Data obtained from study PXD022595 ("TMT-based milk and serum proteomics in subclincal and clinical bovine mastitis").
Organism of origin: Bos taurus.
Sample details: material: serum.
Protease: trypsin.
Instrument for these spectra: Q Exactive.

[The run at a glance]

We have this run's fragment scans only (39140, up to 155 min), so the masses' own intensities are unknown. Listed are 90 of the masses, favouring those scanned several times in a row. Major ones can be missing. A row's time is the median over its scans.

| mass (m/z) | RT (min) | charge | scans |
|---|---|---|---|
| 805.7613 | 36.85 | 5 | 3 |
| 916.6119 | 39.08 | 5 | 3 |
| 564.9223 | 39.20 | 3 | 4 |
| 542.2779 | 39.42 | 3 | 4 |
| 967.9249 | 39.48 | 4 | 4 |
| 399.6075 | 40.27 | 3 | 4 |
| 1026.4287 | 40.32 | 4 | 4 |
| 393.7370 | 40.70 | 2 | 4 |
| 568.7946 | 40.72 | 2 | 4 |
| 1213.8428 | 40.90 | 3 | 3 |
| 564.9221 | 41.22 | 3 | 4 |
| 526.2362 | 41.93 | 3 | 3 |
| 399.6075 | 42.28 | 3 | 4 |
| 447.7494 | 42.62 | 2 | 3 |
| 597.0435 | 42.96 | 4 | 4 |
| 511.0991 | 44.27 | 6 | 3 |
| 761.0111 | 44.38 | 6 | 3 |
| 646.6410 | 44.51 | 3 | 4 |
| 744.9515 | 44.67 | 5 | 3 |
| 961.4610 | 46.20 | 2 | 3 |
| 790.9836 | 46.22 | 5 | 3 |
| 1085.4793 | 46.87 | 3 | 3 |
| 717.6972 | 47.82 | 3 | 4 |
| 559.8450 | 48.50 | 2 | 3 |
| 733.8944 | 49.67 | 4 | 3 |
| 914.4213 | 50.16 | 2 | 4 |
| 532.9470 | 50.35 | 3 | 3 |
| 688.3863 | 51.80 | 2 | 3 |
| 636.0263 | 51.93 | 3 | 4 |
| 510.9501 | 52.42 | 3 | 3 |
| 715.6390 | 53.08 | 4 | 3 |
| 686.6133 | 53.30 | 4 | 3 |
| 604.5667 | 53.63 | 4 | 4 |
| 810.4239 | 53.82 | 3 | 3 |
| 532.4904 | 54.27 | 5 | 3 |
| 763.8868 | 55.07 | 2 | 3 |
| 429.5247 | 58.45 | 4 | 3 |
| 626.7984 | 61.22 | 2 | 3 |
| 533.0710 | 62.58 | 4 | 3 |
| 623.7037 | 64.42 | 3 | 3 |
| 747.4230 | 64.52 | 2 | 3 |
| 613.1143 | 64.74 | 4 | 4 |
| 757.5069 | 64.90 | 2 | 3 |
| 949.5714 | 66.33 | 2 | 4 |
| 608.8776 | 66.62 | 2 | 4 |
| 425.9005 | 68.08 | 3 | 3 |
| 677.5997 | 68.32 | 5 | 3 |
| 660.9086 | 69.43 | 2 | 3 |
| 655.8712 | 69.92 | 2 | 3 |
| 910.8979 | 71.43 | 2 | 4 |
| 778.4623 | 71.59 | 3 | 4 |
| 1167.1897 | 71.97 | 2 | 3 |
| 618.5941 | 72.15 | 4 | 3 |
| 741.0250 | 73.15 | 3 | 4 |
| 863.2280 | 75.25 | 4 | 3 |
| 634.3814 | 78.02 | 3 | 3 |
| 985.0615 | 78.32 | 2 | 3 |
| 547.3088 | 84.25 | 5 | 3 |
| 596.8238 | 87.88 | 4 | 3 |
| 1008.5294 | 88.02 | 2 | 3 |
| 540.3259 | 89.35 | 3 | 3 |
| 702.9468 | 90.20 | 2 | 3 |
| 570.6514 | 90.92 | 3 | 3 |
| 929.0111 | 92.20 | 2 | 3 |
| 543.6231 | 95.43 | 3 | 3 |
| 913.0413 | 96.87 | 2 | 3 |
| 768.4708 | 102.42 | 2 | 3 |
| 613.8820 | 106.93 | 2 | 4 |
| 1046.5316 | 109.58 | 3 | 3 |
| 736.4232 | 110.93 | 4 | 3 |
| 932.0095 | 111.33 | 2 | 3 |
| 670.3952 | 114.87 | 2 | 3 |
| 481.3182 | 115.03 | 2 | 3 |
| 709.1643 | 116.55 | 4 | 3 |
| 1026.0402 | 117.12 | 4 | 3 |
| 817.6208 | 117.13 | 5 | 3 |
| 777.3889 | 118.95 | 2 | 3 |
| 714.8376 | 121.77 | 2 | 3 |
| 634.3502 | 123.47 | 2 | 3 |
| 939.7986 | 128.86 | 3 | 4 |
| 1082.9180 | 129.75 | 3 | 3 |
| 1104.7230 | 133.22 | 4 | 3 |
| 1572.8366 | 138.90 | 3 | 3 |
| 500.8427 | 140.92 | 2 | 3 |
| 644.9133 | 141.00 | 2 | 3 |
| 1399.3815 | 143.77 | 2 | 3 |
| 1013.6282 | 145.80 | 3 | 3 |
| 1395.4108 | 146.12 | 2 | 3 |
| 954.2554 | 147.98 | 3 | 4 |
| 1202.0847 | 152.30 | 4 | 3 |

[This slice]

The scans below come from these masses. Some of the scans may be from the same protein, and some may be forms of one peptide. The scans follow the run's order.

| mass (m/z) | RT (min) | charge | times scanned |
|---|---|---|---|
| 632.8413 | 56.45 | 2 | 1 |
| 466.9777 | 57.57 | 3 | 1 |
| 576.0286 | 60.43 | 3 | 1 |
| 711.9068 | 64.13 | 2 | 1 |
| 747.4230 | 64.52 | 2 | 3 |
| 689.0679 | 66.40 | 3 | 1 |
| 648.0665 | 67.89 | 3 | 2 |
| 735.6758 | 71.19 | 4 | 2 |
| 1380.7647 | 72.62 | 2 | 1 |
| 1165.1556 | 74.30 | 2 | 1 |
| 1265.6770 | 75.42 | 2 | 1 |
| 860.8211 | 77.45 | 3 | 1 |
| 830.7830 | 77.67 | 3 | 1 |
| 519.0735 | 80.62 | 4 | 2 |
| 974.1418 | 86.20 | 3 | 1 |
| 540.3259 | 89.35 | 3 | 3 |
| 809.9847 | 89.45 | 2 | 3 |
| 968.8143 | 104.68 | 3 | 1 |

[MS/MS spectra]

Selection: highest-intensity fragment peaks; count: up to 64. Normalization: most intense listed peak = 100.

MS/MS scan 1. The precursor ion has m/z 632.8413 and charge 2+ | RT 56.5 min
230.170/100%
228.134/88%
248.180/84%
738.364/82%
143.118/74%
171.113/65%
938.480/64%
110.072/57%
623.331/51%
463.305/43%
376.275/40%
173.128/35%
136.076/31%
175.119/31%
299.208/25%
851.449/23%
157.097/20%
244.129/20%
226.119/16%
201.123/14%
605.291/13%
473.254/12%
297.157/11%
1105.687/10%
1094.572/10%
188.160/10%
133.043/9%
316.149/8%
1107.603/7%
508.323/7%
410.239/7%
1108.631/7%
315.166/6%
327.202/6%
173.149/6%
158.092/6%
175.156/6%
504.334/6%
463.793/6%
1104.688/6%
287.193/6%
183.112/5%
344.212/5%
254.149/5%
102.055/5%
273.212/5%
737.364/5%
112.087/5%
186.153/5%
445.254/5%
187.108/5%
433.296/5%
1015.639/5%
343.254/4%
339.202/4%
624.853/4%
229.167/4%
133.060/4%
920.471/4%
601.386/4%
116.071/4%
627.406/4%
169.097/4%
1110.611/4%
Top candidate: AVGVSIDC(cam)SK(tmt)
Probability: 99%
Protein: Ig-like domain-containing protein (A0AAA9T0J6)
Ions assigned:
230.170/100% intact tag
228.134/88% b3
248.180/84% unknown
738.364/82% y4
143.118/74% a2
171.113/65% b2
938.480/64% y6
110.072/57% unknown
623.331/51% y3
463.305/43% y2
376.275/40% y1
173.128/35% SI-CO internal
136.076/31% unknown
175.119/31% unknown
299.208/25% a4
851.449/23% y5
157.097/20% VG internal
244.129/20% GVS internal
226.119/16% GVS-H2O internal
201.123/14% SI internal
605.291/13% unknown
473.254/12% unknown
297.157/11% unknown
1105.687/10% unknown
1094.572/10% y8
188.160/10% unknown
133.043/9% imm. C(cam)
316.149/8% SID internal
1107.603/7% unknown
508.323/7% unknown
410.239/7% unknown
1108.631/7% unknown
315.166/6% unknown
327.202/6% b4
173.149/6% unknown
158.092/6% unknown
175.156/6% unknown
504.334/6% unknown
463.793/6% unknown
1104.688/6% unknown
287.193/6% unknown
183.112/5% SI-H2O internal
344.212/5% unknown
254.149/5% unknown
102.055/5% unknown
273.212/5% unknown
737.364/5% unknown
112.087/5% unknown
186.153/5% unknown
445.254/5% unknown
187.108/5% VS internal
433.296/5% unknown
1015.639/5% unknown
343.254/4% unknown
339.202/4% unknown
624.853/4% unknown
229.167/4% unknown
133.060/4% unknown
920.471/4% y6-H2O
601.386/4% unknown
116.071/4% unknown
627.406/4% unknown
169.097/4% VS-H2O internal
1110.611/4% unknown

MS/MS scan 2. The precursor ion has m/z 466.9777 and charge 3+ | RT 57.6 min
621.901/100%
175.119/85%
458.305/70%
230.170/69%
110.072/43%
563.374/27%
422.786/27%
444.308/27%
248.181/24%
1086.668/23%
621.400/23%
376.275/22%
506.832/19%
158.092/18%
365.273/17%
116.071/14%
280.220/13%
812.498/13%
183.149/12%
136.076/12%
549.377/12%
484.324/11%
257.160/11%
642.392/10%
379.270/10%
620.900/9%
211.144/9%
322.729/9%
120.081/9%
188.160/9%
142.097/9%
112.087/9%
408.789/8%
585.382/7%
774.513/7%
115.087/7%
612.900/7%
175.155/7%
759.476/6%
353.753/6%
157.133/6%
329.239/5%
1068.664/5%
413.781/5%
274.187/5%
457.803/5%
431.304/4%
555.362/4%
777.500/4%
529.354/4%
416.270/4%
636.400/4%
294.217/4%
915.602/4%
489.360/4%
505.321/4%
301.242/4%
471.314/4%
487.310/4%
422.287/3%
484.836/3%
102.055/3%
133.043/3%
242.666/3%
Top candidate: (tmt)-K(tmt)GLSAPIVR
Probability: 99%
Protein: Ig-like domain-containing protein (A0AAA9T0J6)
Ions assigned:
621.901/100% unknown
175.119/85% y1
458.305/70% b5(2+)
230.170/69% intact tag
110.072/43% unknown
563.374/27% b7(2+)
422.786/27% b4(2+)
444.308/27% unknown
248.181/24% unknown
1086.668/23% unknown
621.400/23% unknown
376.275/22% unknown
506.832/19% b6(2+)
158.092/18% y1-NH3
365.273/17% unknown
116.071/14% unknown
280.220/13% unknown
812.498/13% y8
183.149/12% unknown
136.076/12% unknown
549.377/12% unknown
484.324/11% y4
257.160/11% y2-NH3
642.392/10% y6
379.270/10% b3(2+)
620.900/9% unknown
211.144/9% unknown
322.729/9% b2(2+)
120.081/9% unknown
188.160/9% unknown
142.097/9% unknown
112.087/9% imm. R-NH3
408.789/8% unknown
585.382/7% unknown
774.513/7% unknown
115.087/7% unknown
612.900/7% unknown
175.155/7% unknown
759.476/6% unknown
353.753/6% unknown
157.133/6% unknown
329.239/5% unknown
1068.664/5% unknown
413.781/5% b4-H2O(2+)
274.187/5% y2
457.803/5% unknown
431.304/4% unknown
555.362/4% y5
777.500/4% unknown
529.354/4% unknown
416.270/4% unknown
636.400/4% unknown
294.217/4% b1(2+)
915.602/4% b5
489.360/4% unknown
505.321/4% unknown
301.242/4% unknown
471.314/4% unknown
487.310/4% unknown
422.287/3% unknown
484.836/3% unknown
102.055/3% unknown
133.043/3% unknown
242.666/3% y4(2+)

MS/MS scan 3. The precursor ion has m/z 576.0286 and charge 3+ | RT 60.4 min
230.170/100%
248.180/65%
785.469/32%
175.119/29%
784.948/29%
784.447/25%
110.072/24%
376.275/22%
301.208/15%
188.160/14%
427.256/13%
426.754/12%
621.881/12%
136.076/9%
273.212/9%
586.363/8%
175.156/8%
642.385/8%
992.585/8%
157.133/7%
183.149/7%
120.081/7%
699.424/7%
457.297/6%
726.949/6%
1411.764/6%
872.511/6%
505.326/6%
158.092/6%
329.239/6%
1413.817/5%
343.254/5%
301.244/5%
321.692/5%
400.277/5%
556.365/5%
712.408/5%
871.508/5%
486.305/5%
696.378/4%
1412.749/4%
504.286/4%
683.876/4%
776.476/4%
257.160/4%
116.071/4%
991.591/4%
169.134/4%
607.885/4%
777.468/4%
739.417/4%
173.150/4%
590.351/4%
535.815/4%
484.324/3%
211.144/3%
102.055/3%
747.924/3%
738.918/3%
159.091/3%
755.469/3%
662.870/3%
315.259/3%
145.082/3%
Relative to scan 2, the neutral mass is about 327.15 Da heavier. The peaks in common include that scan's y1 and y4. Moved by the same mass, divided by the ion's charge: that scan's b2(2+) to 486.305 (b5(2+) here), b4(2+) to 586.363 (b7(2+) here), b5(2+) to 621.881 (b8(2+) here), b7(2+) to 726.949 (b10(2+) here).
Top candidate: (tmt)-VNNK(tmt)GLSAPIVR
Probability: 99%
Protein: Ig-like domain-containing protein (A0AAA9T0J6)
Ions assigned:
230.170/100% intact tag
248.180/65% unknown
785.469/32% unknown
175.119/29% y1
784.948/29% unknown
784.447/25% unknown
110.072/24% unknown
376.275/22% unknown
301.208/15% unknown
188.160/14% unknown
427.256/13% unknown
426.754/12% unknown
621.881/12% b8(2+)
136.076/9% unknown
273.212/9% unknown
586.363/8% b7(2+)
175.156/8% unknown
642.385/8% unknown
992.585/8% unknown
157.133/7% unknown
183.149/7% unknown
120.081/7% unknown
699.424/7% y11(2+)
457.297/6% unknown
726.949/6% b10(2+)
1411.764/6% unknown
872.511/6% unknown
505.326/6% unknown
158.092/6% y1-NH3
329.239/6% b1
1413.817/5% unknown
343.254/5% unknown
301.244/5% a1
321.692/5% unknown
400.277/5% unknown
556.365/5% unknown
712.408/5% unknown
871.508/5% unknown
486.305/5% b5(2+)
696.378/4% unknown
1412.749/4% unknown
504.286/4% unknown
683.876/4% unknown
776.476/4% b11(2+)
257.160/4% y2-NH3
116.071/4% unknown
991.591/4% unknown
169.134/4% unknown
607.885/4% unknown
777.468/4% unknown
739.417/4% unknown
173.150/4% unknown
590.351/4% unknown
535.815/4% unknown
484.324/3% y4
211.144/3% unknown
102.055/3% unknown
747.924/3% unknown
738.918/3% unknown
159.091/3% unknown
755.469/3% unknown
662.870/3% unknown
315.259/3% unknown
145.082/3% unknown

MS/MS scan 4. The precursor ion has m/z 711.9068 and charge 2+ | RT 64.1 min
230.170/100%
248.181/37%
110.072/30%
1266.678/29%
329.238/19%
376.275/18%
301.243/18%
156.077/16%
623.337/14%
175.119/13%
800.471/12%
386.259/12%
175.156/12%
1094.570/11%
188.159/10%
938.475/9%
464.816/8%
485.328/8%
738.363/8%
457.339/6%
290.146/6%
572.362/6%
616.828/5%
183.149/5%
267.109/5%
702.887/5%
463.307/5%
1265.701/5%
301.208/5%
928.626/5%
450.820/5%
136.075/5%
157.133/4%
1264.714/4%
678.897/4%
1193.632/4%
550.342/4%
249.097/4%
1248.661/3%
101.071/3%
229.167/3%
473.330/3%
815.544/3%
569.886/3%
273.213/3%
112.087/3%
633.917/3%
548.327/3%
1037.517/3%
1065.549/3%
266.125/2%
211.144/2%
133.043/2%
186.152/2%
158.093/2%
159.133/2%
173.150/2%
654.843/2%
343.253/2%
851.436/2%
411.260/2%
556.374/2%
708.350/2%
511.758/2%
Compared with scan 1, the neutral mass is about 158.13 Da heavier. Shared peaks include scan 1's y1, y2, y3, y4, y6 and y8. Moved by the same mass: that scan's b2 to 329.238 (b1 here), b3 to 386.259 (b2 here), b4 to 485.328 (b3 here).
Top candidate: (tmt)-VGVSIDC(cam)SK(tmt)
Probability: 99%
Protein: Ig-like domain-containing protein (A0AAA9T0J6)
Ions assigned:
230.170/100% intact tag
248.181/37% unknown
110.072/30% unknown
1266.678/29% unknown
329.238/19% b1
376.275/18% y1
301.243/18% a1
156.077/16% unknown
623.337/14% y3
175.119/13% unknown
800.471/12% b6
386.259/12% b2
175.156/12% unknown
1094.570/11% y8
188.159/10% unknown
938.475/9% y6
464.816/8% unknown
485.328/8% b3
738.363/8% y4
457.339/6% unknown
290.146/6% unknown
572.362/6% b4
616.828/5% unknown
183.149/5% unknown
267.109/5% unknown
702.887/5% unknown
463.307/5% y2
1265.701/5% unknown
301.208/5% unknown
928.626/5% unknown
450.820/5% unknown
136.075/5% unknown
157.133/4% unknown
1264.714/4% unknown
678.897/4% unknown
1193.632/4% unknown
550.342/4% unknown
249.097/4% unknown
1248.661/3% unknown
101.071/3% unknown
229.167/3% unknown
473.330/3% unknown
815.544/3% unknown
569.886/3% unknown
273.213/3% unknown
112.087/3% unknown
633.917/3% unknown
548.327/3% unknown
1037.517/3% unknown
1065.549/3% unknown
266.125/2% unknown
211.144/2% unknown
133.043/2% imm. C(cam)
186.152/2% unknown
158.093/2% unknown
159.133/2% unknown
173.150/2% unknown
654.843/2% unknown
343.253/2% unknown
851.436/2% unknown
411.260/2% unknown
556.374/2% unknown
708.350/2% unknown
511.758/2% unknown

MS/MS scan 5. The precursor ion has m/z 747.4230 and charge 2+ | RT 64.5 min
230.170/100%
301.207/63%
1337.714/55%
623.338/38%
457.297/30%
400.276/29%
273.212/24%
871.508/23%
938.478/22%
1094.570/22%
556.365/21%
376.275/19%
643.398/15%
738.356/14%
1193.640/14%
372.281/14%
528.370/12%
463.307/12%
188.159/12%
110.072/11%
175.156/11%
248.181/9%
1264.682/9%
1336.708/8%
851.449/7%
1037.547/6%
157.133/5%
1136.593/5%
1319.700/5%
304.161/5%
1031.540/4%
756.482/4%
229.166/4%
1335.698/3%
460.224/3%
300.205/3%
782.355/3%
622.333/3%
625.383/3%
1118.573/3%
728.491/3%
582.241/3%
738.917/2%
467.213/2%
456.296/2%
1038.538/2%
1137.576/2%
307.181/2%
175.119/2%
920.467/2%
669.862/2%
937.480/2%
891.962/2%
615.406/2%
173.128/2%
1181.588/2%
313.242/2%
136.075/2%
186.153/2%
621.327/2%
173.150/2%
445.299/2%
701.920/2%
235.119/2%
Relative to scan 1, the neutral mass is about 229.16 Da heavier. The peaks in common include that scan's y1, y2, y3, y5, y6 and y8. Shifted by that mass: scan 1's b2 to 400.276, b3 to 457.297, b4 to 556.365.
Top candidate: (tmt)-AVGVSIDC(cam)SK(tmt)
Probability: 99%
Protein: Ig-like domain-containing protein (A0AAA9T0J6)
Ions assigned:
230.170/100% intact tag
301.207/63% b1
1337.714/55% unknown
623.338/38% y3
457.297/30% b3
400.276/29% b2
273.212/24% a1
871.508/23% b7
938.478/22% y6
1094.570/22% y8
556.365/21% b4
376.275/19% y1
643.398/15% b5
738.356/14% unknown
1193.640/14% y9
372.281/14% a2
528.370/12% a4
463.307/12% y2
188.159/12% unknown
110.072/11% unknown
175.156/11% unknown
248.181/9% unknown
1264.682/9% unknown
1336.708/8% unknown
851.449/7% y5
1037.547/6% y7
157.133/5% unknown
1136.593/5% unknown
1319.700/5% unknown
304.161/5% unknown
1031.540/4% b8
756.482/4% b6
229.166/4% unknown
1335.698/3% unknown
460.224/3% unknown
300.205/3% unknown
782.355/3% unknown
622.333/3% unknown
625.383/3% b5-H2O
1118.573/3% b9
728.491/3% a6
582.241/3% unknown
738.917/2% unknown
467.213/2% unknown
456.296/2% unknown
1038.538/2% unknown
1137.576/2% unknown
307.181/2% unknown
175.119/2% unknown
920.467/2% y6-H2O
669.862/2% unknown
937.480/2% unknown
891.962/2% unknown
615.406/2% a5
173.128/2% unknown
1181.588/2% unknown
313.242/2% unknown
136.075/2% unknown
186.153/2% unknown
621.327/2% unknown
173.150/2% unknown
445.299/2% y2-H2O
701.920/2% unknown
235.119/2% unknown

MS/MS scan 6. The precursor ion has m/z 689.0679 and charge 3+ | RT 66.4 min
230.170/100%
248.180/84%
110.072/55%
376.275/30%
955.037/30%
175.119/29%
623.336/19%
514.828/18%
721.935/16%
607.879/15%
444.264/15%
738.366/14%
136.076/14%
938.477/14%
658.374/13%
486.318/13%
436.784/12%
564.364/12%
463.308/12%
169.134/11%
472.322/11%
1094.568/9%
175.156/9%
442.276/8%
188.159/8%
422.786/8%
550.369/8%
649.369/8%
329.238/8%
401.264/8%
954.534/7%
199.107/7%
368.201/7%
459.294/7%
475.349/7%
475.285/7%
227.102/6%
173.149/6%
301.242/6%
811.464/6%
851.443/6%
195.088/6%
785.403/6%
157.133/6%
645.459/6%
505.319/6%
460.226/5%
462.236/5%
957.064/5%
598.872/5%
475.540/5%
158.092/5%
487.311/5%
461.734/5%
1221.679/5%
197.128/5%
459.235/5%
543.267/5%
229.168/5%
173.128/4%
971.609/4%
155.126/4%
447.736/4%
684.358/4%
Relative to scan 5, this peptide measures about 571.35 Da heavier. The peaks in common include scan 5's y1, y2, y3, y5, y6 and y8.
Top candidate: (tmt)-VDK(tmt)AVGVSIDC(cam)SK(tmt)
Probability: 99%
Protein: Ig-like domain-containing protein (A0AAA9T0J6)
Ions assigned:
230.170/100% intact tag
248.180/84% unknown
110.072/55% unknown
376.275/30% y1
955.037/30% unknown
175.119/29% unknown
623.336/19% y3
514.828/18% b6(2+)
721.935/16% b10(2+)
607.879/15% b8(2+)
444.264/15% b2
738.366/14% y4
136.076/14% unknown
938.477/14% y6
658.374/13% unknown
486.318/13% b5(2+)
436.784/12% b4(2+)
564.364/12% b7(2+)
463.308/12% y2
169.134/11% unknown
472.322/11% unknown
1094.568/9% y8
175.156/9% unknown
442.276/8% unknown
188.159/8% unknown
422.786/8% unknown
550.369/8% unknown
649.369/8% unknown
329.238/8% b1
401.264/8% b3(2+)
954.534/7% unknown
199.107/7% unknown
368.201/7% unknown
459.294/7% unknown
475.349/7% unknown
475.285/7% unknown
227.102/6% unknown
173.149/6% unknown
301.242/6% a1
811.464/6% y11(2+)
851.443/6% y5
195.088/6% unknown
785.403/6% unknown
157.133/6% unknown
645.459/6% unknown
505.319/6% unknown
460.226/5% unknown
462.236/5% unknown
957.064/5% unknown
598.872/5% b8-H2O(2+)
475.540/5% unknown
158.092/5% unknown
487.311/5% unknown
461.734/5% unknown
1221.679/5% unknown
197.128/5% unknown
459.235/5% unknown
543.267/5% unknown
229.168/5% unknown
173.128/4% unknown
971.609/4% unknown
155.126/4% unknown
447.736/4% unknown
684.358/4% unknown

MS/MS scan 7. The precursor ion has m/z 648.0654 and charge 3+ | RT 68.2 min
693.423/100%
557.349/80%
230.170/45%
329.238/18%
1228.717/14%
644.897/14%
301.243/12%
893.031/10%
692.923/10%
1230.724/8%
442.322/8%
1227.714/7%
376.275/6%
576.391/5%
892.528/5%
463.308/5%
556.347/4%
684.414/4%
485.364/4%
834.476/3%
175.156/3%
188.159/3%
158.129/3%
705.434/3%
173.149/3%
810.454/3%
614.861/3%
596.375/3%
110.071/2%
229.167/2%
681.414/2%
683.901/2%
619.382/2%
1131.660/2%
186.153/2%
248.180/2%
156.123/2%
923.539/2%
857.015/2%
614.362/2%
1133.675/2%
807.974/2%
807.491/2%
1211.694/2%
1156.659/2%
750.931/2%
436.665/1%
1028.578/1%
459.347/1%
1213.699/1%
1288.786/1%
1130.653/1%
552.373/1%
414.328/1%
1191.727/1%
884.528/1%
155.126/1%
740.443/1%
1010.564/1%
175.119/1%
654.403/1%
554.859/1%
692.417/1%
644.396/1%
Top candidate: (tmt)-VLDPPK(tmt)EELSK(tmt)
Probability: 99%
Protein: Ig-like domain-containing protein (A0AAA9T0J6)
Ions assigned:
693.423/100% y8(2+)
557.349/80% b3
230.170/45% intact tag
329.238/18% b1
1228.717/14% unknown
644.897/14% y7(2+)
301.243/12% a1
893.031/10% unknown
692.923/10% unknown
1230.724/8% unknown
442.322/8% b2
1227.714/7% unknown
376.275/6% y1
576.391/5% y3
892.528/5% unknown
463.308/5% y2
556.347/4% unknown
684.414/4% y8-H2O(2+)
485.364/4% unknown
834.476/3% y5
175.156/3% unknown
188.159/3% unknown
158.129/3% unknown
705.434/3% y4
173.149/3% unknown
810.454/3% PPK(tmt)EE internal
614.861/3% unknown
596.375/3% y6(2+)
110.071/2% unknown
229.167/2% unknown
681.414/2% PPK(tmt)E internal
683.901/2% b8(2+)
619.382/2% b7(2+)
1131.660/2% unknown
186.153/2% unknown
248.180/2% unknown
156.123/2% unknown
923.539/2% PPK(tmt)EEL internal
857.015/2% unknown
614.362/2% unknown
1133.675/2% unknown
807.974/2% unknown
807.491/2% unknown
1211.694/2% unknown
1156.659/2% unknown
750.931/2% y9(2+)
436.665/1% unknown
1028.578/1% unknown
459.347/1% unknown
1213.699/1% unknown
1288.786/1% y7
1130.653/1% unknown
552.373/1% PPK(tmt) internal
414.328/1% a2
1191.727/1% y6
884.528/1% unknown
155.126/1% unknown
740.443/1% b9(2+)
1010.564/1% unknown
175.119/1% unknown
654.403/1% b4
554.859/1% b6(2+)
692.417/1% unknown
644.396/1% unknown

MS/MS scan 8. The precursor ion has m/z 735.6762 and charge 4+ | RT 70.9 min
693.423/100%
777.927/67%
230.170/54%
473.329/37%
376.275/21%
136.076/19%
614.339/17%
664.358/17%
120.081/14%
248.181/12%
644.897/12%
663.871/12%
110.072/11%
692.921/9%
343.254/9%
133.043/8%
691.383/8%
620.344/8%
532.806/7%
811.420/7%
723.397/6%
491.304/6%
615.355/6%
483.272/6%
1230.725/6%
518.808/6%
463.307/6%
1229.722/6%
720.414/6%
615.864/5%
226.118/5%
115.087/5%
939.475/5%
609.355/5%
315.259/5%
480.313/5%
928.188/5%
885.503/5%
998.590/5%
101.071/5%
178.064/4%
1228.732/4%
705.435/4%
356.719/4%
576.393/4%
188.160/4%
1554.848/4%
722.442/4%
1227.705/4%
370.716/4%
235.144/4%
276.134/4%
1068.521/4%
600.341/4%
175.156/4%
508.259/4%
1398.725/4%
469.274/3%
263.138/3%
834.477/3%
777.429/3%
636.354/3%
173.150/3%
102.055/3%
Against scan 7, this peptide measures about 997.50 Da heavier. Recurring here: scan 7's y1, y2, y3, y4, y5, y7(2+) and y8(2+). Shifted by that mass: scan 7's b3 to 1554.848 (b12 here).
Top candidate: (tmt)-GPAREPQVYVLDPPK(tmt)EELSK(tmt)
Probability: 99%
Protein: Ig-like domain-containing protein (A0AAA9T0J6)
Ions assigned:
693.423/100% y8(2+)
777.927/67% b12(2+)
230.170/54% intact tag
473.329/37% unknown
376.275/21% y1
136.076/19% imm. Y
614.339/17% b9(2+)
664.358/17% unknown
120.081/14% unknown
248.181/12% unknown
644.897/12% y7(2+)
663.871/12% b10(2+)
110.072/11% unknown
692.921/9% unknown
343.254/9% unknown
133.043/8% unknown
691.383/8% unknown
620.344/8% unknown
532.806/7% b8(2+)
811.420/7% unknown
723.397/6% b5-NH3
491.304/6% unknown
615.355/6% unknown
483.272/6% b7(2+)
1230.725/6% unknown
518.808/6% unknown
463.307/6% y2
1229.722/6% unknown
720.414/6% b11(2+)
615.864/5% unknown
226.118/5% PQ internal
115.087/5% unknown
939.475/5% unknown
609.355/5% unknown
315.259/5% unknown
480.313/5% unknown
928.188/5% unknown
885.503/5% unknown
998.590/5% unknown
101.071/5% imm. Q
178.064/4% unknown
1228.732/4% unknown
705.435/4% y4
356.719/4% unknown
576.393/4% y3
188.160/4% unknown
1554.848/4% b12
722.442/4% unknown
1227.705/4% unknown
370.716/4% b5(2+)
235.144/4% VY-CO internal
276.134/4% unknown
1068.521/4% unknown
600.341/4% unknown
175.156/4% unknown
508.259/4% unknown
1398.725/4% unknown
469.274/3% unknown
263.138/3% VY internal
834.477/3% y5
777.429/3% unknown
636.354/3% unknown
173.150/3% unknown
102.055/3% imm. E
Probable co-eluting peptide: (tmt)-IHELYLPK(tmt), 2+, precursor 735.96. Ions: 473.329 = y2, 480.313 = b2, 609.355 = b3, 722.442 = b4, 885.503 = b5, 998.590 = b6

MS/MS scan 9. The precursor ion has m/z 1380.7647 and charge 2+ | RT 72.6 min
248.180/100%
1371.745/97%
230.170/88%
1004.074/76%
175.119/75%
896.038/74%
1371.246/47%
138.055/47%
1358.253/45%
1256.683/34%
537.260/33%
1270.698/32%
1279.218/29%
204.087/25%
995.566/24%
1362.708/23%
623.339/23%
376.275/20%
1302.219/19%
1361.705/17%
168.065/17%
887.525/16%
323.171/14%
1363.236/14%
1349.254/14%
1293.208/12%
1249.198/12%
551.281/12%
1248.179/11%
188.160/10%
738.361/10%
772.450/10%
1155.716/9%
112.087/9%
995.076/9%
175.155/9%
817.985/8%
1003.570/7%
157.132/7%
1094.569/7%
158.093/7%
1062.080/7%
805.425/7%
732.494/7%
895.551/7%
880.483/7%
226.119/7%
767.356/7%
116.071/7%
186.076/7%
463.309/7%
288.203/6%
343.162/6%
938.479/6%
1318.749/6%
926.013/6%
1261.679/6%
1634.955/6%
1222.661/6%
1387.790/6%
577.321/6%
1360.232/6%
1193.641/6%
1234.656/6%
Top candidate: (tmt)-TTPPQLDTDRSYFLYSK(tmt)LR isolated at M+1
Probability: 70%
Protein: Ig-like domain-containing protein (A0AAA9T0J6), if the peptide is right
Ions assigned:
248.180/100% unknown
1371.745/97% precursor-NH3(2+)
230.170/88% intact tag
1004.074/76% unknown
175.119/75% y1
896.038/74% unknown
1371.246/47% precursor-H2O(2+)
138.055/47% unknown
1358.253/45% unknown
1256.683/34% unknown
537.260/33% unknown
1270.698/32% unknown
1279.218/29% unknown
204.087/25% unknown
995.566/24% unknown
1362.708/23% unknown
623.339/23% unknown
376.275/20% unknown
1302.219/19% unknown
1361.705/17% unknown
168.065/17% unknown
887.525/16% unknown
323.171/14% PPQ internal
1363.236/14% unknown
1349.254/14% unknown
1293.208/12% b18(2+)
1249.198/12% unknown
551.281/12% PPQLD internal
1248.179/11% unknown
188.160/10% unknown
738.361/10% unknown
772.450/10% y10-H2O(2+)
1155.716/9% y7
112.087/9% imm. R-NH3
995.076/9% unknown
175.155/9% unknown
817.985/8% unknown
1003.570/7% unknown
157.132/7% unknown
1094.569/7% unknown
158.093/7% y1-NH3
1062.080/7% unknown
805.425/7% unknown
732.494/7% y4
895.551/7% y5
880.483/7% y12-H2O(2+)
226.119/7% unknown
767.356/7% unknown
116.071/7% unknown
186.076/7% unknown
463.309/7% unknown
288.203/6% y2
343.162/6% unknown
938.479/6% unknown
1318.749/6% unknown
926.013/6% unknown
1261.679/6% unknown
1634.955/6% unknown
1222.661/6% unknown
1387.790/6% y9-H2O
577.321/6% unknown
1360.232/6% unknown
1193.641/6% unknown
1234.656/6% unknown

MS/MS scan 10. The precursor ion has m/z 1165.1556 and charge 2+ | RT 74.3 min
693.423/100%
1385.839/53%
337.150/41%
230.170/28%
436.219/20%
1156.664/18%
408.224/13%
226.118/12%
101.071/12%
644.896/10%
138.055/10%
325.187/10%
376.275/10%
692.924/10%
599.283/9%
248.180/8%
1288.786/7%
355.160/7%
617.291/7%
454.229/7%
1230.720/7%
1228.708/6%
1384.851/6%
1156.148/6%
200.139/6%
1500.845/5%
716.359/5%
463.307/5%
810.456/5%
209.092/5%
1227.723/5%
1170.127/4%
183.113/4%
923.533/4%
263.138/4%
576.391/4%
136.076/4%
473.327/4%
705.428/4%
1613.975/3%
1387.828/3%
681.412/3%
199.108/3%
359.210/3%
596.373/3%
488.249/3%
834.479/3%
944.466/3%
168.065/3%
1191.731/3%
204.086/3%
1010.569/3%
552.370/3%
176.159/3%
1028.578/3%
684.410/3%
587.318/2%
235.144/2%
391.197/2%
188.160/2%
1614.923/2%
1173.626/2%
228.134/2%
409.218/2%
Against scan 7, this peptide measures about 387.12 Da heavier. Shared peaks include that scan's y1, y2, y3, y4, y5, y6, y7 and y8(2+). Shifted by that mass: that scan's b1 to 716.359 (b6 here), b3 to 944.466 (b8 here).
Top candidate: EPQVYVLDPPK(tmt)EELSK(tmt)
Probability: 99%
Protein: Ig-like domain-containing protein (A0AAA9T0J6)
Ions assigned:
693.423/100% y8(2+)
1385.839/53% y8
337.150/41% b3-H2O
230.170/28% intact tag
436.219/20% b4-H2O
1156.664/18% unknown
408.224/13% unknown
226.118/12% PQ internal
101.071/12% imm. Q
644.896/10% unknown
138.055/10% unknown
325.187/10% PQV internal
376.275/10% y1
692.924/10% unknown
599.283/9% b5-H2O
248.180/8% unknown
1288.786/7% y7
355.160/7% b3
617.291/7% b5
454.229/7% b4
1230.720/7% unknown
1228.708/6% unknown
1384.851/6% unknown
1156.148/6% precursor-H2O(2+)
200.139/6% QV-CO internal
1500.845/5% unknown
716.359/5% b6
463.307/5% y2
810.456/5% PPK(tmt)EE internal
209.092/5% b2-H2O
1227.723/5% unknown
1170.127/4% unknown
183.113/4% unknown
923.533/4% PPK(tmt)EEL internal
263.138/4% VY internal
576.391/4% y3
136.076/4% imm. Y
473.327/4% unknown
705.428/4% y4
1613.975/3% unknown
1387.828/3% unknown
681.412/3% PPK(tmt)E internal
199.108/3% a2
359.210/3% unknown
596.373/3% unknown
488.249/3% PQVY internal
834.479/3% y5
944.466/3% b8
168.065/3% unknown
1191.731/3% y6
204.086/3% unknown
1010.569/3% unknown
552.370/3% PPK(tmt) internal
176.159/3% unknown
1028.578/3% unknown
684.410/3% y8-H2O(2+)
587.318/2% PQVYV internal
235.144/2% VY-CO internal
391.197/2% QVY internal
188.160/2% unknown
1614.923/2% unknown
1173.626/2% unknown
228.134/2% QV internal
409.218/2% unknown

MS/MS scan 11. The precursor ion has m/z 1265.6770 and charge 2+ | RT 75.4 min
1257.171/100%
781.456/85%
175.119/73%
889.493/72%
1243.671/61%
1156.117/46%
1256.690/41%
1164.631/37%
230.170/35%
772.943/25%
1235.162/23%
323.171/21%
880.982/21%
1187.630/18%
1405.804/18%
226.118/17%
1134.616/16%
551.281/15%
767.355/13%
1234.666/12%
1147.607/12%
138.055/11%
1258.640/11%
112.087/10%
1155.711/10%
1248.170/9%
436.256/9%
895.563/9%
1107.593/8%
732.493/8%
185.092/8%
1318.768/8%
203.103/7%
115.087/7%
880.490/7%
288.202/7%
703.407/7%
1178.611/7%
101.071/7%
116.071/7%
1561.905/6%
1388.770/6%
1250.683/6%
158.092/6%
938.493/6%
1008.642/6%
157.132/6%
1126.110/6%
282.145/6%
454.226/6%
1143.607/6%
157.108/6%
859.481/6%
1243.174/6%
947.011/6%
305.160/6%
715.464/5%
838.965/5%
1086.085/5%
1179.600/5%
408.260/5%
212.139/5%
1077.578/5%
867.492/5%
Top candidate: TTPPQLDTDRSYFLYSK(tmt)LR
Probability: 99%
Protein: Ig-like domain-containing protein (A0AAA9T0J6)
Ions assigned:
1257.171/100% precursor-NH3(2+)
781.456/85% y10(2+)
175.119/73% y1
889.493/72% y12(2+)
1243.671/61% unknown
1156.117/46% y17-NH3(2+)
1256.690/41% unknown
1164.631/37% y17(2+)
230.170/35% intact tag
772.943/25% y10-NH3(2+)
1235.162/23% unknown
323.171/21% PPQ internal
880.982/21% y12-NH3(2+)
1187.630/18% unknown
1405.804/18% y9
226.118/17% PQ internal
1134.616/16% unknown
551.281/15% PPQLD internal
767.355/13% unknown
1234.666/12% unknown
1147.607/12% unknown
138.055/11% unknown
1258.640/11% unknown
112.087/10% imm. R-NH3
1155.711/10% y7
1248.170/9% unknown
436.256/9% PPQL internal
895.563/9% y5
1107.593/8% y16-NH3(2+)
732.493/8% y4
185.092/8% b2-H2O
1318.768/8% y8
203.103/7% b2
115.087/7% unknown
880.490/7% y12-H2O(2+)
288.202/7% y2
703.407/7% y9(2+)
1178.611/7% b18(2+)
101.071/7% imm. Q
116.071/7% unknown
1561.905/6% y10
1388.770/6% y9-NH3
1250.683/6% unknown
158.092/6% y1-NH3
938.493/6% y13-NH3(2+)
1008.642/6% y6
157.132/6% unknown
1126.110/6% unknown
282.145/6% b3-H2O
454.226/6% PQLD internal
1143.607/6% unknown
157.108/6% y1-H2O
859.481/6% unknown
1243.174/6% unknown
947.011/6% y13(2+)
305.160/6% unknown
715.464/5% y4-NH3
838.965/5% y11(2+)
1086.085/5% unknown
1179.600/5% unknown
408.260/5% unknown
212.139/5% unknown
1077.578/5% unknown
867.492/5% unknown

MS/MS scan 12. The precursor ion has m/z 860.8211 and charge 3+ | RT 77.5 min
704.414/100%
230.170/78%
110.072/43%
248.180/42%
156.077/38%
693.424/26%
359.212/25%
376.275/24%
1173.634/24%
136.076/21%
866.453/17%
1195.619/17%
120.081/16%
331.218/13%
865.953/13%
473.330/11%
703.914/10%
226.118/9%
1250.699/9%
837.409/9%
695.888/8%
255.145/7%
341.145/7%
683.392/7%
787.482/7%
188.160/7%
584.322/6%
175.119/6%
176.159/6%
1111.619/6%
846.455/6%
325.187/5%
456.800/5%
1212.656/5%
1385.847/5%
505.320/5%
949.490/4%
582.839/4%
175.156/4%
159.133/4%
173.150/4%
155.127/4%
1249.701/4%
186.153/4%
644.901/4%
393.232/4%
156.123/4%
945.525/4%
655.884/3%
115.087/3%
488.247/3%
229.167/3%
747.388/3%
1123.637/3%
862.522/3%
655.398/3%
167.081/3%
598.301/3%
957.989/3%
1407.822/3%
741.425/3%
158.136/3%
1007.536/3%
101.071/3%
Top candidate: (tmt)-EPQVYVLDPPK(tmt)EELSK(tmt) and a sodium ion in place of a proton (+21.982 Da), position not fixed by the fragments
Probability: 90%
Protein: Ig-like domain-containing protein (A0AAA9T0J6)
Ions assigned:
704.414/100% y8(2+)
230.170/78% intact tag
110.072/43% unknown
248.180/42% unknown
156.077/38% unknown
693.424/26% unknown
359.212/25% b1
376.275/24% y1
1173.634/24% b8
136.076/21% imm. Y
866.453/17% unknown
1195.619/17% unknown
120.081/16% unknown
331.218/13% a1
865.953/13% unknown
473.330/11% unknown
703.914/10% unknown
226.118/9% unknown
1250.699/9% unknown
837.409/9% unknown
695.888/8% unknown
255.145/7% unknown
341.145/7% unknown
683.392/7% b4
787.482/7% unknown
188.160/7% unknown
584.322/6% b3
175.119/6% unknown
176.159/6% unknown
1111.619/6% y15(2+)
846.455/6% b5
325.187/5% PQV internal
456.800/5% unknown
1212.656/5% unknown
1385.847/5% unknown
505.320/5% unknown
949.490/4% unknown
582.839/4% unknown
175.156/4% unknown
159.133/4% unknown
173.150/4% unknown
155.127/4% unknown
1249.701/4% unknown
186.153/4% unknown
644.901/4% unknown
393.232/4% unknown
156.123/4% unknown
945.525/4% b6
655.884/3% y7(2+)
115.087/3% unknown
488.247/3% PQVY internal
229.167/3% unknown
747.388/3% unknown
1123.637/3% unknown
862.522/3% unknown
655.398/3% a4
167.081/3% unknown
598.301/3% unknown
957.989/3% unknown
1407.822/3% y8
741.425/3% unknown
158.136/3% unknown
1007.536/3% unknown
101.071/3% imm. Q

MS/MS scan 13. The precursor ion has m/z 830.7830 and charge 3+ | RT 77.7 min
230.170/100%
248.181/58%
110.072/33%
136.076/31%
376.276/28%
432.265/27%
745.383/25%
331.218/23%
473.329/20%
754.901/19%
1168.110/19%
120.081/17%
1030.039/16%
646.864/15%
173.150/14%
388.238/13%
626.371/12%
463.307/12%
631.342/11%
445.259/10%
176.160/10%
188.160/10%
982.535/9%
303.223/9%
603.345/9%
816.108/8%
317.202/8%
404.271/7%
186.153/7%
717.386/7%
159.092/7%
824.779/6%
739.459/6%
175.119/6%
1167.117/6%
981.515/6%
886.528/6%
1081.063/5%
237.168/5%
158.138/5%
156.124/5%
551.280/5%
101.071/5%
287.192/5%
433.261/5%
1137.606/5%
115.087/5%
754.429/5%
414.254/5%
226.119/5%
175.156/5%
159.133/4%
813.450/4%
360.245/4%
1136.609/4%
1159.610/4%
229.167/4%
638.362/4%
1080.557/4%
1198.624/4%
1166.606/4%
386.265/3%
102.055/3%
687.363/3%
Top candidate: (tmt)-TTPPQLDTDRSYFLYSK(tmt)
Probability: 99%
Protein: Ig-like domain-containing protein (A0AAA9T0J6)
Ions assigned:
230.170/100% intact tag
248.181/58% unknown
110.072/33% unknown
136.076/31% imm. Y
376.276/28% y1
432.265/27% b2
745.383/25% unknown
331.218/23% b1
473.329/20% unknown
754.901/19% y10(2+)
1168.110/19% unknown
120.081/17% imm. F
1030.039/16% y15(2+)
646.864/15% y8(2+)
173.150/14% unknown
388.238/13% unknown
626.371/12% b4
463.307/12% y2
631.342/11% unknown
445.259/10% unknown
176.160/10% unknown
188.160/10% unknown
982.535/9% b7
303.223/9% a1
603.345/9% unknown
816.108/8% unknown
317.202/8% unknown
404.271/7% a2
186.153/7% unknown
717.386/7% unknown
159.092/7% unknown
824.779/6% precursor-H2O(3+)
739.459/6% y4
175.119/6% unknown
1167.117/6% unknown
981.515/6% y14(2+)
886.528/6% y5
1081.063/5% y16(2+) iso1
237.168/5% unknown
158.138/5% unknown
156.124/5% unknown
551.280/5% PPQLD internal
101.071/5% imm. Q
287.192/5% unknown
433.261/5% unknown
1137.606/5% y7 iso1
115.087/5% unknown
754.429/5% b5
414.254/5% b2-H2O
226.119/5% unknown
175.156/5% unknown
159.133/4% unknown
813.450/4% unknown
360.245/4% unknown
1136.609/4% y7
1159.610/4% unknown
229.167/4% unknown
638.362/4% unknown
1080.557/4% y16(2+)
1198.624/4% b9
1166.606/4% unknown
386.265/3% unknown
102.055/3% unknown
687.363/3% unknown

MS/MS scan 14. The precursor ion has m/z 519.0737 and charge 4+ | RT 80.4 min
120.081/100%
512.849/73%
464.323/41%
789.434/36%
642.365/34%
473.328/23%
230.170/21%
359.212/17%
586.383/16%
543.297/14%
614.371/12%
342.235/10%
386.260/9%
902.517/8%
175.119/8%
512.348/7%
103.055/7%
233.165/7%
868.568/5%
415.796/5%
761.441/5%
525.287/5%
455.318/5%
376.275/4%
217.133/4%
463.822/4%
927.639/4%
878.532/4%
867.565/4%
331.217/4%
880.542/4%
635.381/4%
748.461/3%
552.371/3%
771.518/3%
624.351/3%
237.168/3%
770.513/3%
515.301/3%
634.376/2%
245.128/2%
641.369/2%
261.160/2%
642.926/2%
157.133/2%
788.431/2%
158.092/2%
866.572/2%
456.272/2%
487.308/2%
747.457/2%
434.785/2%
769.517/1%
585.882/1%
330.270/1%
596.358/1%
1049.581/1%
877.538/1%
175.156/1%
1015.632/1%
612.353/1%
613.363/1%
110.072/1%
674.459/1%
Top candidate: (tmt)-EPSVFIFPPK(tmt)PK(tmt)
Probability: 99%
Protein: Ig-like domain-containing protein (A0AAA9T0J6)
Ions assigned:
120.081/100% imm. F
512.849/73% y5(2+)
464.323/41% y4(2+)
789.434/36% b5
642.365/34% b4
473.328/23% y2
230.170/21% intact tag
359.212/17% b1
586.383/16% y6(2+)
543.297/14% b3
614.371/12% a4
342.235/10% y5(3+)
386.260/9% unknown
902.517/8% b6
175.119/8% unknown
512.348/7% unknown
103.055/7% unknown
233.165/7% FI-CO internal
868.568/5% unknown
415.796/5% y3(2+)
761.441/5% a5
525.287/5% b3-H2O
455.318/5% y2-H2O
376.275/4% y1
217.133/4% FP-CO internal
463.822/4% unknown
927.639/4% y4
878.532/4% unknown
867.565/4% unknown
331.217/4% a1
880.542/4% unknown
635.381/4% unknown
748.461/3% unknown
552.371/3% PPK(tmt) internal
771.518/3% unknown
624.351/3% b4-H2O
237.168/3% y2(2+)
770.513/3% unknown
515.301/3% a3
634.376/2% unknown
245.128/2% FP internal
641.369/2% unknown
261.160/2% FI internal
642.926/2% y7(2+)
157.133/2% unknown
788.431/2% unknown
158.092/2% unknown
866.572/2% unknown
456.272/2% unknown
487.308/2% unknown
747.457/2% unknown
434.785/2% unknown
769.517/1% unknown
585.882/1% unknown
330.270/1% unknown
596.358/1% unknown
1049.581/1% b7
877.538/1% unknown
175.156/1% unknown
1015.632/1% unknown
612.353/1% unknown
613.363/1% unknown
110.072/1% unknown
674.459/1% unknown

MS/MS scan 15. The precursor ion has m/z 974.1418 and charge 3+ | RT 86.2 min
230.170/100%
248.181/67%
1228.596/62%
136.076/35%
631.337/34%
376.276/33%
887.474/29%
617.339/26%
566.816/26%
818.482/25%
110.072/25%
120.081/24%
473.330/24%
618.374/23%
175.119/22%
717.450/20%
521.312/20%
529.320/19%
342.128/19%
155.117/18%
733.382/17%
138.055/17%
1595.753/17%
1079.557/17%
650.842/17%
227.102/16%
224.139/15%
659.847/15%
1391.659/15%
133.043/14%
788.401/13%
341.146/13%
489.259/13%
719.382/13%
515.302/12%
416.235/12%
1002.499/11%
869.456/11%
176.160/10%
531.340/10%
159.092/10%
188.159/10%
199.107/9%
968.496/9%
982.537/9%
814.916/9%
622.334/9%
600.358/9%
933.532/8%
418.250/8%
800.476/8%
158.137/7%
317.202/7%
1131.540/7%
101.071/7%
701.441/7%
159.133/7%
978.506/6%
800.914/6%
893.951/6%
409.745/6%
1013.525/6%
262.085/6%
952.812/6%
Top candidate: (tmt)-STLSVTC(cam)M(ox)VTGFYPEDVAVEWQR
Probability: 99%
Protein: Ig-like domain-containing protein (A0AAA9T0J6)
Ions assigned:
230.170/100% intact tag
248.181/67% unknown
1228.596/62% y10
136.076/35% imm. Y
631.337/34% unknown
376.276/33% unknown
887.474/29% y7
617.339/26% unknown
566.816/26% unknown
818.482/25% b6
110.072/25% unknown
120.081/24% imm. F
473.330/24% unknown
618.374/23% b4
175.119/22% y1
717.450/20% unknown
521.312/20% unknown
529.320/19% unknown
342.128/19% PED internal
155.117/18% unknown
733.382/17% unknown
138.055/17% unknown
1595.753/17% y13
1079.557/17% unknown
650.842/17% unknown
227.102/16% unknown
224.139/15% unknown
659.847/15% unknown
1391.659/15% y11
133.043/14% imm. C(cam)
788.401/13% y6
341.146/13% unknown
489.259/13% y3
719.382/13% unknown
515.302/12% unknown
416.235/12% unknown
1002.499/11% y8
869.456/11% y7-H2O
176.160/10% unknown
531.340/10% b3
159.092/10% imm. W
188.159/10% unknown
199.107/9% unknown
968.496/9% unknown
982.537/9% unknown
814.916/9% unknown
622.334/9% unknown
600.358/9% b4-H2O
933.532/8% unknown
418.250/8% b2
800.476/8% b6-H2O
158.137/7% unknown
317.202/7% b1
1131.540/7% y9
101.071/7% imm. Q
701.441/7% unknown
159.133/7% unknown
978.506/6% b7
800.914/6% unknown
893.951/6% unknown
409.745/6% unknown
1013.525/6% unknown
262.085/6% unknown
952.812/6% precursor-CH4SO(3+)

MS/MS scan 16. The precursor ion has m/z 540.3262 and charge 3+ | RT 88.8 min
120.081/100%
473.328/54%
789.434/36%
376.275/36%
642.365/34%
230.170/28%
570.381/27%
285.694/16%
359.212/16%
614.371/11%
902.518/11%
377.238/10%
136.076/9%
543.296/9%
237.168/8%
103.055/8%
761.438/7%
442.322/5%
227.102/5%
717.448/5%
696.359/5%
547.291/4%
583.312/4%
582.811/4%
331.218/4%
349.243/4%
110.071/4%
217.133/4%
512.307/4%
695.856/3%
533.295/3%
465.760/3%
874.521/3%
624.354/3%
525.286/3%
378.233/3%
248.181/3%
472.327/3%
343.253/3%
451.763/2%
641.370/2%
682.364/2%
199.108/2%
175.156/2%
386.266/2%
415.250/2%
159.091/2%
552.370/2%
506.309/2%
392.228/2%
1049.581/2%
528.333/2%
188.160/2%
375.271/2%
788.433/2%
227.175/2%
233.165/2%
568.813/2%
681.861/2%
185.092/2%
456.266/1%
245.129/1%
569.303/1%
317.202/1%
Against scan 14, the neutral mass is about 454.31 Da lighter. Recurring here: scan 14's b3, b4, b5, b6, b7, y1, y2 and y2(2+). Moved by the same mass, divided by the ion's charge: scan 14's y5(2+) to 285.694 (y3(2+) here).
Top candidate: (tmt)-EPSVFIFPPK(tmt)
Probability: 99%
Protein: Ig-like domain-containing protein (A0AAA9T0J6)
Ions assigned:
120.081/100% imm. F
473.328/54% y2
789.434/36% b5
376.275/36% y1
642.365/34% b4
230.170/28% intact tag
570.381/27% y3
285.694/16% y3(2+)
359.212/16% b1
614.371/11% a4
902.518/11% b6
377.238/10% unknown
136.076/9% unknown
543.296/9% b3
237.168/8% y2(2+)
103.055/8% unknown
761.438/7% a5
442.322/5% unknown
227.102/5% unknown
717.448/5% y4
696.359/5% unknown
547.291/4% unknown
583.312/4% unknown
582.811/4% unknown
331.218/4% a1
349.243/4% unknown
110.071/4% unknown
217.133/4% FP-CO internal
512.307/4% unknown
695.856/3% unknown
533.295/3% unknown
465.760/3% unknown
874.521/3% a6
624.354/3% b4-H2O
525.286/3% b3-H2O
378.233/3% unknown
248.181/3% unknown
472.327/3% unknown
343.253/3% unknown
451.763/2% unknown
641.370/2% unknown
682.364/2% unknown
199.108/2% unknown
175.156/2% unknown
386.266/2% unknown
415.250/2% unknown
159.091/2% unknown
552.370/2% y3-H2O
506.309/2% unknown
392.228/2% unknown
1049.581/2% b7
528.333/2% unknown
188.160/2% unknown
375.271/2% unknown
788.433/2% unknown
227.175/2% unknown
233.165/2% unknown
568.813/2% unknown
681.861/2% unknown
185.092/2% PS internal
456.266/1% b2
245.129/1% FP internal
569.303/1% unknown
317.202/1% unknown

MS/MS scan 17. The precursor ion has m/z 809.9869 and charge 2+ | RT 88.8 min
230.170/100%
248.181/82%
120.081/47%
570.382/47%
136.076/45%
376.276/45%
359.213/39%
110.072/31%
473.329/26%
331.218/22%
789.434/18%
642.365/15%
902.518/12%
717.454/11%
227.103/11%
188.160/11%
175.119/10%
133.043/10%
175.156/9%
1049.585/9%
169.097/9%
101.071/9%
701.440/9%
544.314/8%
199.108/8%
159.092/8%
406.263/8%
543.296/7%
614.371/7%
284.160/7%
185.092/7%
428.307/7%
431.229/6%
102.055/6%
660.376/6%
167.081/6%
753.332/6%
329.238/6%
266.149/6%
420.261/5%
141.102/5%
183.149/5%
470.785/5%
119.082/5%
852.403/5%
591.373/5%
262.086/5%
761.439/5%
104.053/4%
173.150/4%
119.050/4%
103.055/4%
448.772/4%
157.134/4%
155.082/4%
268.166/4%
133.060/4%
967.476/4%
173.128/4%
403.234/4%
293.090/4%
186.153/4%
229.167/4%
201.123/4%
Same neutral mass as scan 16, at another charge and at about the same time. Shared peaks include scan 16's b4, b5, b6, b7, y1, y2, y3 and y4.
Top candidate: (tmt)-EPSVFIFPPK(tmt)
Probability: 99%
Protein: Ig-like domain-containing protein (A0AAA9T0J6)
Ions assigned:
230.170/100% intact tag
248.181/82% unknown
120.081/47% imm. F
570.382/47% y3
136.076/45% unknown
376.276/45% y1
359.213/39% b1
110.072/31% unknown
473.329/26% y2
331.218/22% a1
789.434/18% b5
642.365/15% b4
902.518/12% b6
717.454/11% y4
227.103/11% unknown
188.160/11% unknown
175.119/10% unknown
133.043/10% unknown
175.156/9% unknown
1049.585/9% b7
169.097/9% unknown
101.071/9% unknown
701.440/9% unknown
544.314/8% PSVFI internal
199.108/8% unknown
159.092/8% unknown
406.263/8% unknown
543.296/7% b3
614.371/7% a4
284.160/7% PSV internal
185.092/7% unknown
428.307/7% unknown
431.229/6% PSVF internal
102.055/6% imm. E
660.376/6% unknown
167.081/6% unknown
753.332/6% unknown
329.238/6% unknown
266.149/6% PSV-H2O internal
420.261/5% unknown
141.102/5% unknown
183.149/5% unknown
470.785/5% unknown
119.082/5% unknown
852.403/5% unknown
591.373/5% unknown
262.086/5% unknown
761.439/5% a5
104.053/4% unknown
173.150/4% unknown
119.050/4% unknown
103.055/4% unknown
448.772/4% unknown
157.134/4% unknown
155.082/4% unknown
268.166/4% unknown
133.060/4% unknown
967.476/4% unknown
173.128/4% unknown
403.234/4% unknown
293.090/4% unknown
186.153/4% unknown
229.167/4% unknown
201.123/4% unknown

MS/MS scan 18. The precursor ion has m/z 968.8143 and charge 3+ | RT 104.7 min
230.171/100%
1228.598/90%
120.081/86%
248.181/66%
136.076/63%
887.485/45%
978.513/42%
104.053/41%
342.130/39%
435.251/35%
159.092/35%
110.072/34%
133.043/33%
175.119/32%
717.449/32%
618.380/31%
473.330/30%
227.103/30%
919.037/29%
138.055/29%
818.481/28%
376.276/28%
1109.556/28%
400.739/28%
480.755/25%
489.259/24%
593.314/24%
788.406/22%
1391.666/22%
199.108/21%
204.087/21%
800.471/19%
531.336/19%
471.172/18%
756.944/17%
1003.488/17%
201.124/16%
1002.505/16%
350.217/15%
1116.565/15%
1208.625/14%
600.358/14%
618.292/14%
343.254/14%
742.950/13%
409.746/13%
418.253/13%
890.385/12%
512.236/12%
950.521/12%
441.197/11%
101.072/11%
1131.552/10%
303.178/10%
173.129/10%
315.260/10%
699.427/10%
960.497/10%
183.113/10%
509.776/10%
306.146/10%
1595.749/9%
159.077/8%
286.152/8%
Compared with scan 15, this peptide measures about 15.98 Da lighter. The peaks in common include that scan's y3, y6, y7, y8, y9, y10, y11 and y13.
Top candidate: (tmt)-STLSVTC(cam)MVTGFYPEDVAVEWQR
Probability: 90%
Protein: Ig-like domain-containing protein (A0AAA9T0J6)
Ions assigned:
230.171/100% intact tag
1228.598/90% y10
120.081/86% imm. F
248.181/66% unknown
136.076/63% imm. Y
887.485/45% y7
978.513/42% b7
104.053/41% imm. M
342.130/39% PED internal
435.251/35% unknown
159.092/35% imm. W
110.072/34% unknown
133.043/33% imm. C(cam)
175.119/32% y1
717.449/32% unknown
618.380/31% unknown
473.330/30% unknown
227.103/30% PE internal
919.037/29% unknown
138.055/29% unknown
818.481/28% b6
376.276/28% unknown
1109.556/28% b8
400.739/28% unknown
480.755/25% unknown
489.259/24% y3
593.314/24% unknown
788.406/22% y6
1391.666/22% y11
199.108/21% PE-CO internal
204.087/21% unknown
800.471/19% b6-H2O
531.336/19% b3
471.172/18% unknown
756.944/17% unknown
1003.488/17% unknown
201.124/16% LS internal
1002.505/16% y8
350.217/15% unknown
1116.565/15% unknown
1208.625/14% b9
600.358/14% b4-H2O
618.292/14% unknown
343.254/14% unknown
742.950/13% unknown
409.746/13% unknown
418.253/13% b2
890.385/12% unknown
512.236/12% PEDVA internal
950.521/12% a7
441.197/11% PEDV internal
101.072/11% imm. Q
1131.552/10% y9
303.178/10% y2
173.129/10% LS-CO internal
315.260/10% unknown
699.427/10% b5-H2O
960.497/10% b7-H2O
183.113/10% LS-H2O internal
509.776/10% unknown
306.146/10% TGF internal
1595.749/9% y13
159.077/8% TG internal
286.152/8% y2-NH3

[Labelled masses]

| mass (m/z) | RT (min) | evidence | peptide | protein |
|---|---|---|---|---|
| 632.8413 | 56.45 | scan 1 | AVGVSIDC(cam)SK(tmt) | Ig-like domain-containing protein (A0AAA9T0J6) |
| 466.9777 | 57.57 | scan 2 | (tmt)-K(tmt)GLSAPIVR | Ig-like domain-containing protein (A0AAA9T0J6) |
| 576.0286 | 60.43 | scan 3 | (tmt)-VNNK(tmt)GLSAPIVR | Ig-like domain-containing protein (A0AAA9T0J6) |
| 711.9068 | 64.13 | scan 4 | (tmt)-VGVSIDC(cam)SK(tmt) | Ig-like domain-containing protein (A0AAA9T0J6) |
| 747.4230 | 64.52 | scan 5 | (tmt)-AVGVSIDC(cam)SK(tmt) | Ig-like domain-containing protein (A0AAA9T0J6) |
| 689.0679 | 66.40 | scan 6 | (tmt)-VDK(tmt)AVGVSIDC(cam)SK(tmt) | Ig-like domain-containing protein (A0AAA9T0J6) |
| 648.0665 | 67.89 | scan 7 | (tmt)-VLDPPK(tmt)EELSK(tmt) | Ig-like domain-containing protein (A0AAA9T0J6) |
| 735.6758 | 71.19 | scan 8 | (tmt)-GPAREPQVYVLDPPK(tmt)EELSK(tmt) | Ig-like domain-containing protein (A0AAA9T0J6) |
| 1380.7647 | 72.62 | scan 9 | (tmt)-TTPPQLDTDRSYFLYSK(tmt)LR isolated at M+1 (uncertain) | Ig-like domain-containing protein (A0AAA9T0J6), if the peptide is right |
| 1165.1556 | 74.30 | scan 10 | EPQVYVLDPPK(tmt)EELSK(tmt) | Ig-like domain-containing protein (A0AAA9T0J6) |
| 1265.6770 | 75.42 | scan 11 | TTPPQLDTDRSYFLYSK(tmt)LR | Ig-like domain-containing protein (A0AAA9T0J6) |
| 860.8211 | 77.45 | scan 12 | (tmt)-EPQVYVLDPPK(tmt)EELSK(tmt), carrying a sodium ion in place of a proton (+21.982 Da) at an undetermined site | Ig-like domain-containing protein (A0AAA9T0J6) |
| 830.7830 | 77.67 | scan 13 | (tmt)-TTPPQLDTDRSYFLYSK(tmt) | Ig-like domain-containing protein (A0AAA9T0J6) |
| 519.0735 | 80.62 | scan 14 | (tmt)-EPSVFIFPPK(tmt)PK(tmt) | Ig-like domain-containing protein (A0AAA9T0J6) |
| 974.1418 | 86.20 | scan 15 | (tmt)-STLSVTC(cam)M(ox)VTGFYPEDVAVEWQR | Ig-like domain-containing protein (A0AAA9T0J6) |
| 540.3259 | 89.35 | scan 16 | (tmt)-EPSVFIFPPK(tmt) | Ig-like domain-containing protein (A0AAA9T0J6) |
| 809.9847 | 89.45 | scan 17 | (tmt)-EPSVFIFPPK(tmt) | Ig-like domain-containing protein (A0AAA9T0J6) |
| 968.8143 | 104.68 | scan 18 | (tmt)-STLSVTC(cam)MVTGFYPEDVAVEWQR | Ig-like domain-containing protein (A0AAA9T0J6) |

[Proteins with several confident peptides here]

- Scans 1, 2, 3, 4, 5, 6, 7, 8, 10, 11, 12, 13, 14, 15, 16, 17 and 18: 13 peptides of Ig-like domain-containing protein (A0AAA9T0J6). These scans cover residues 61-73, 82-93, 168-179, 186-228 and 240-258 of its 364 residues. Scan 9 may belong here too.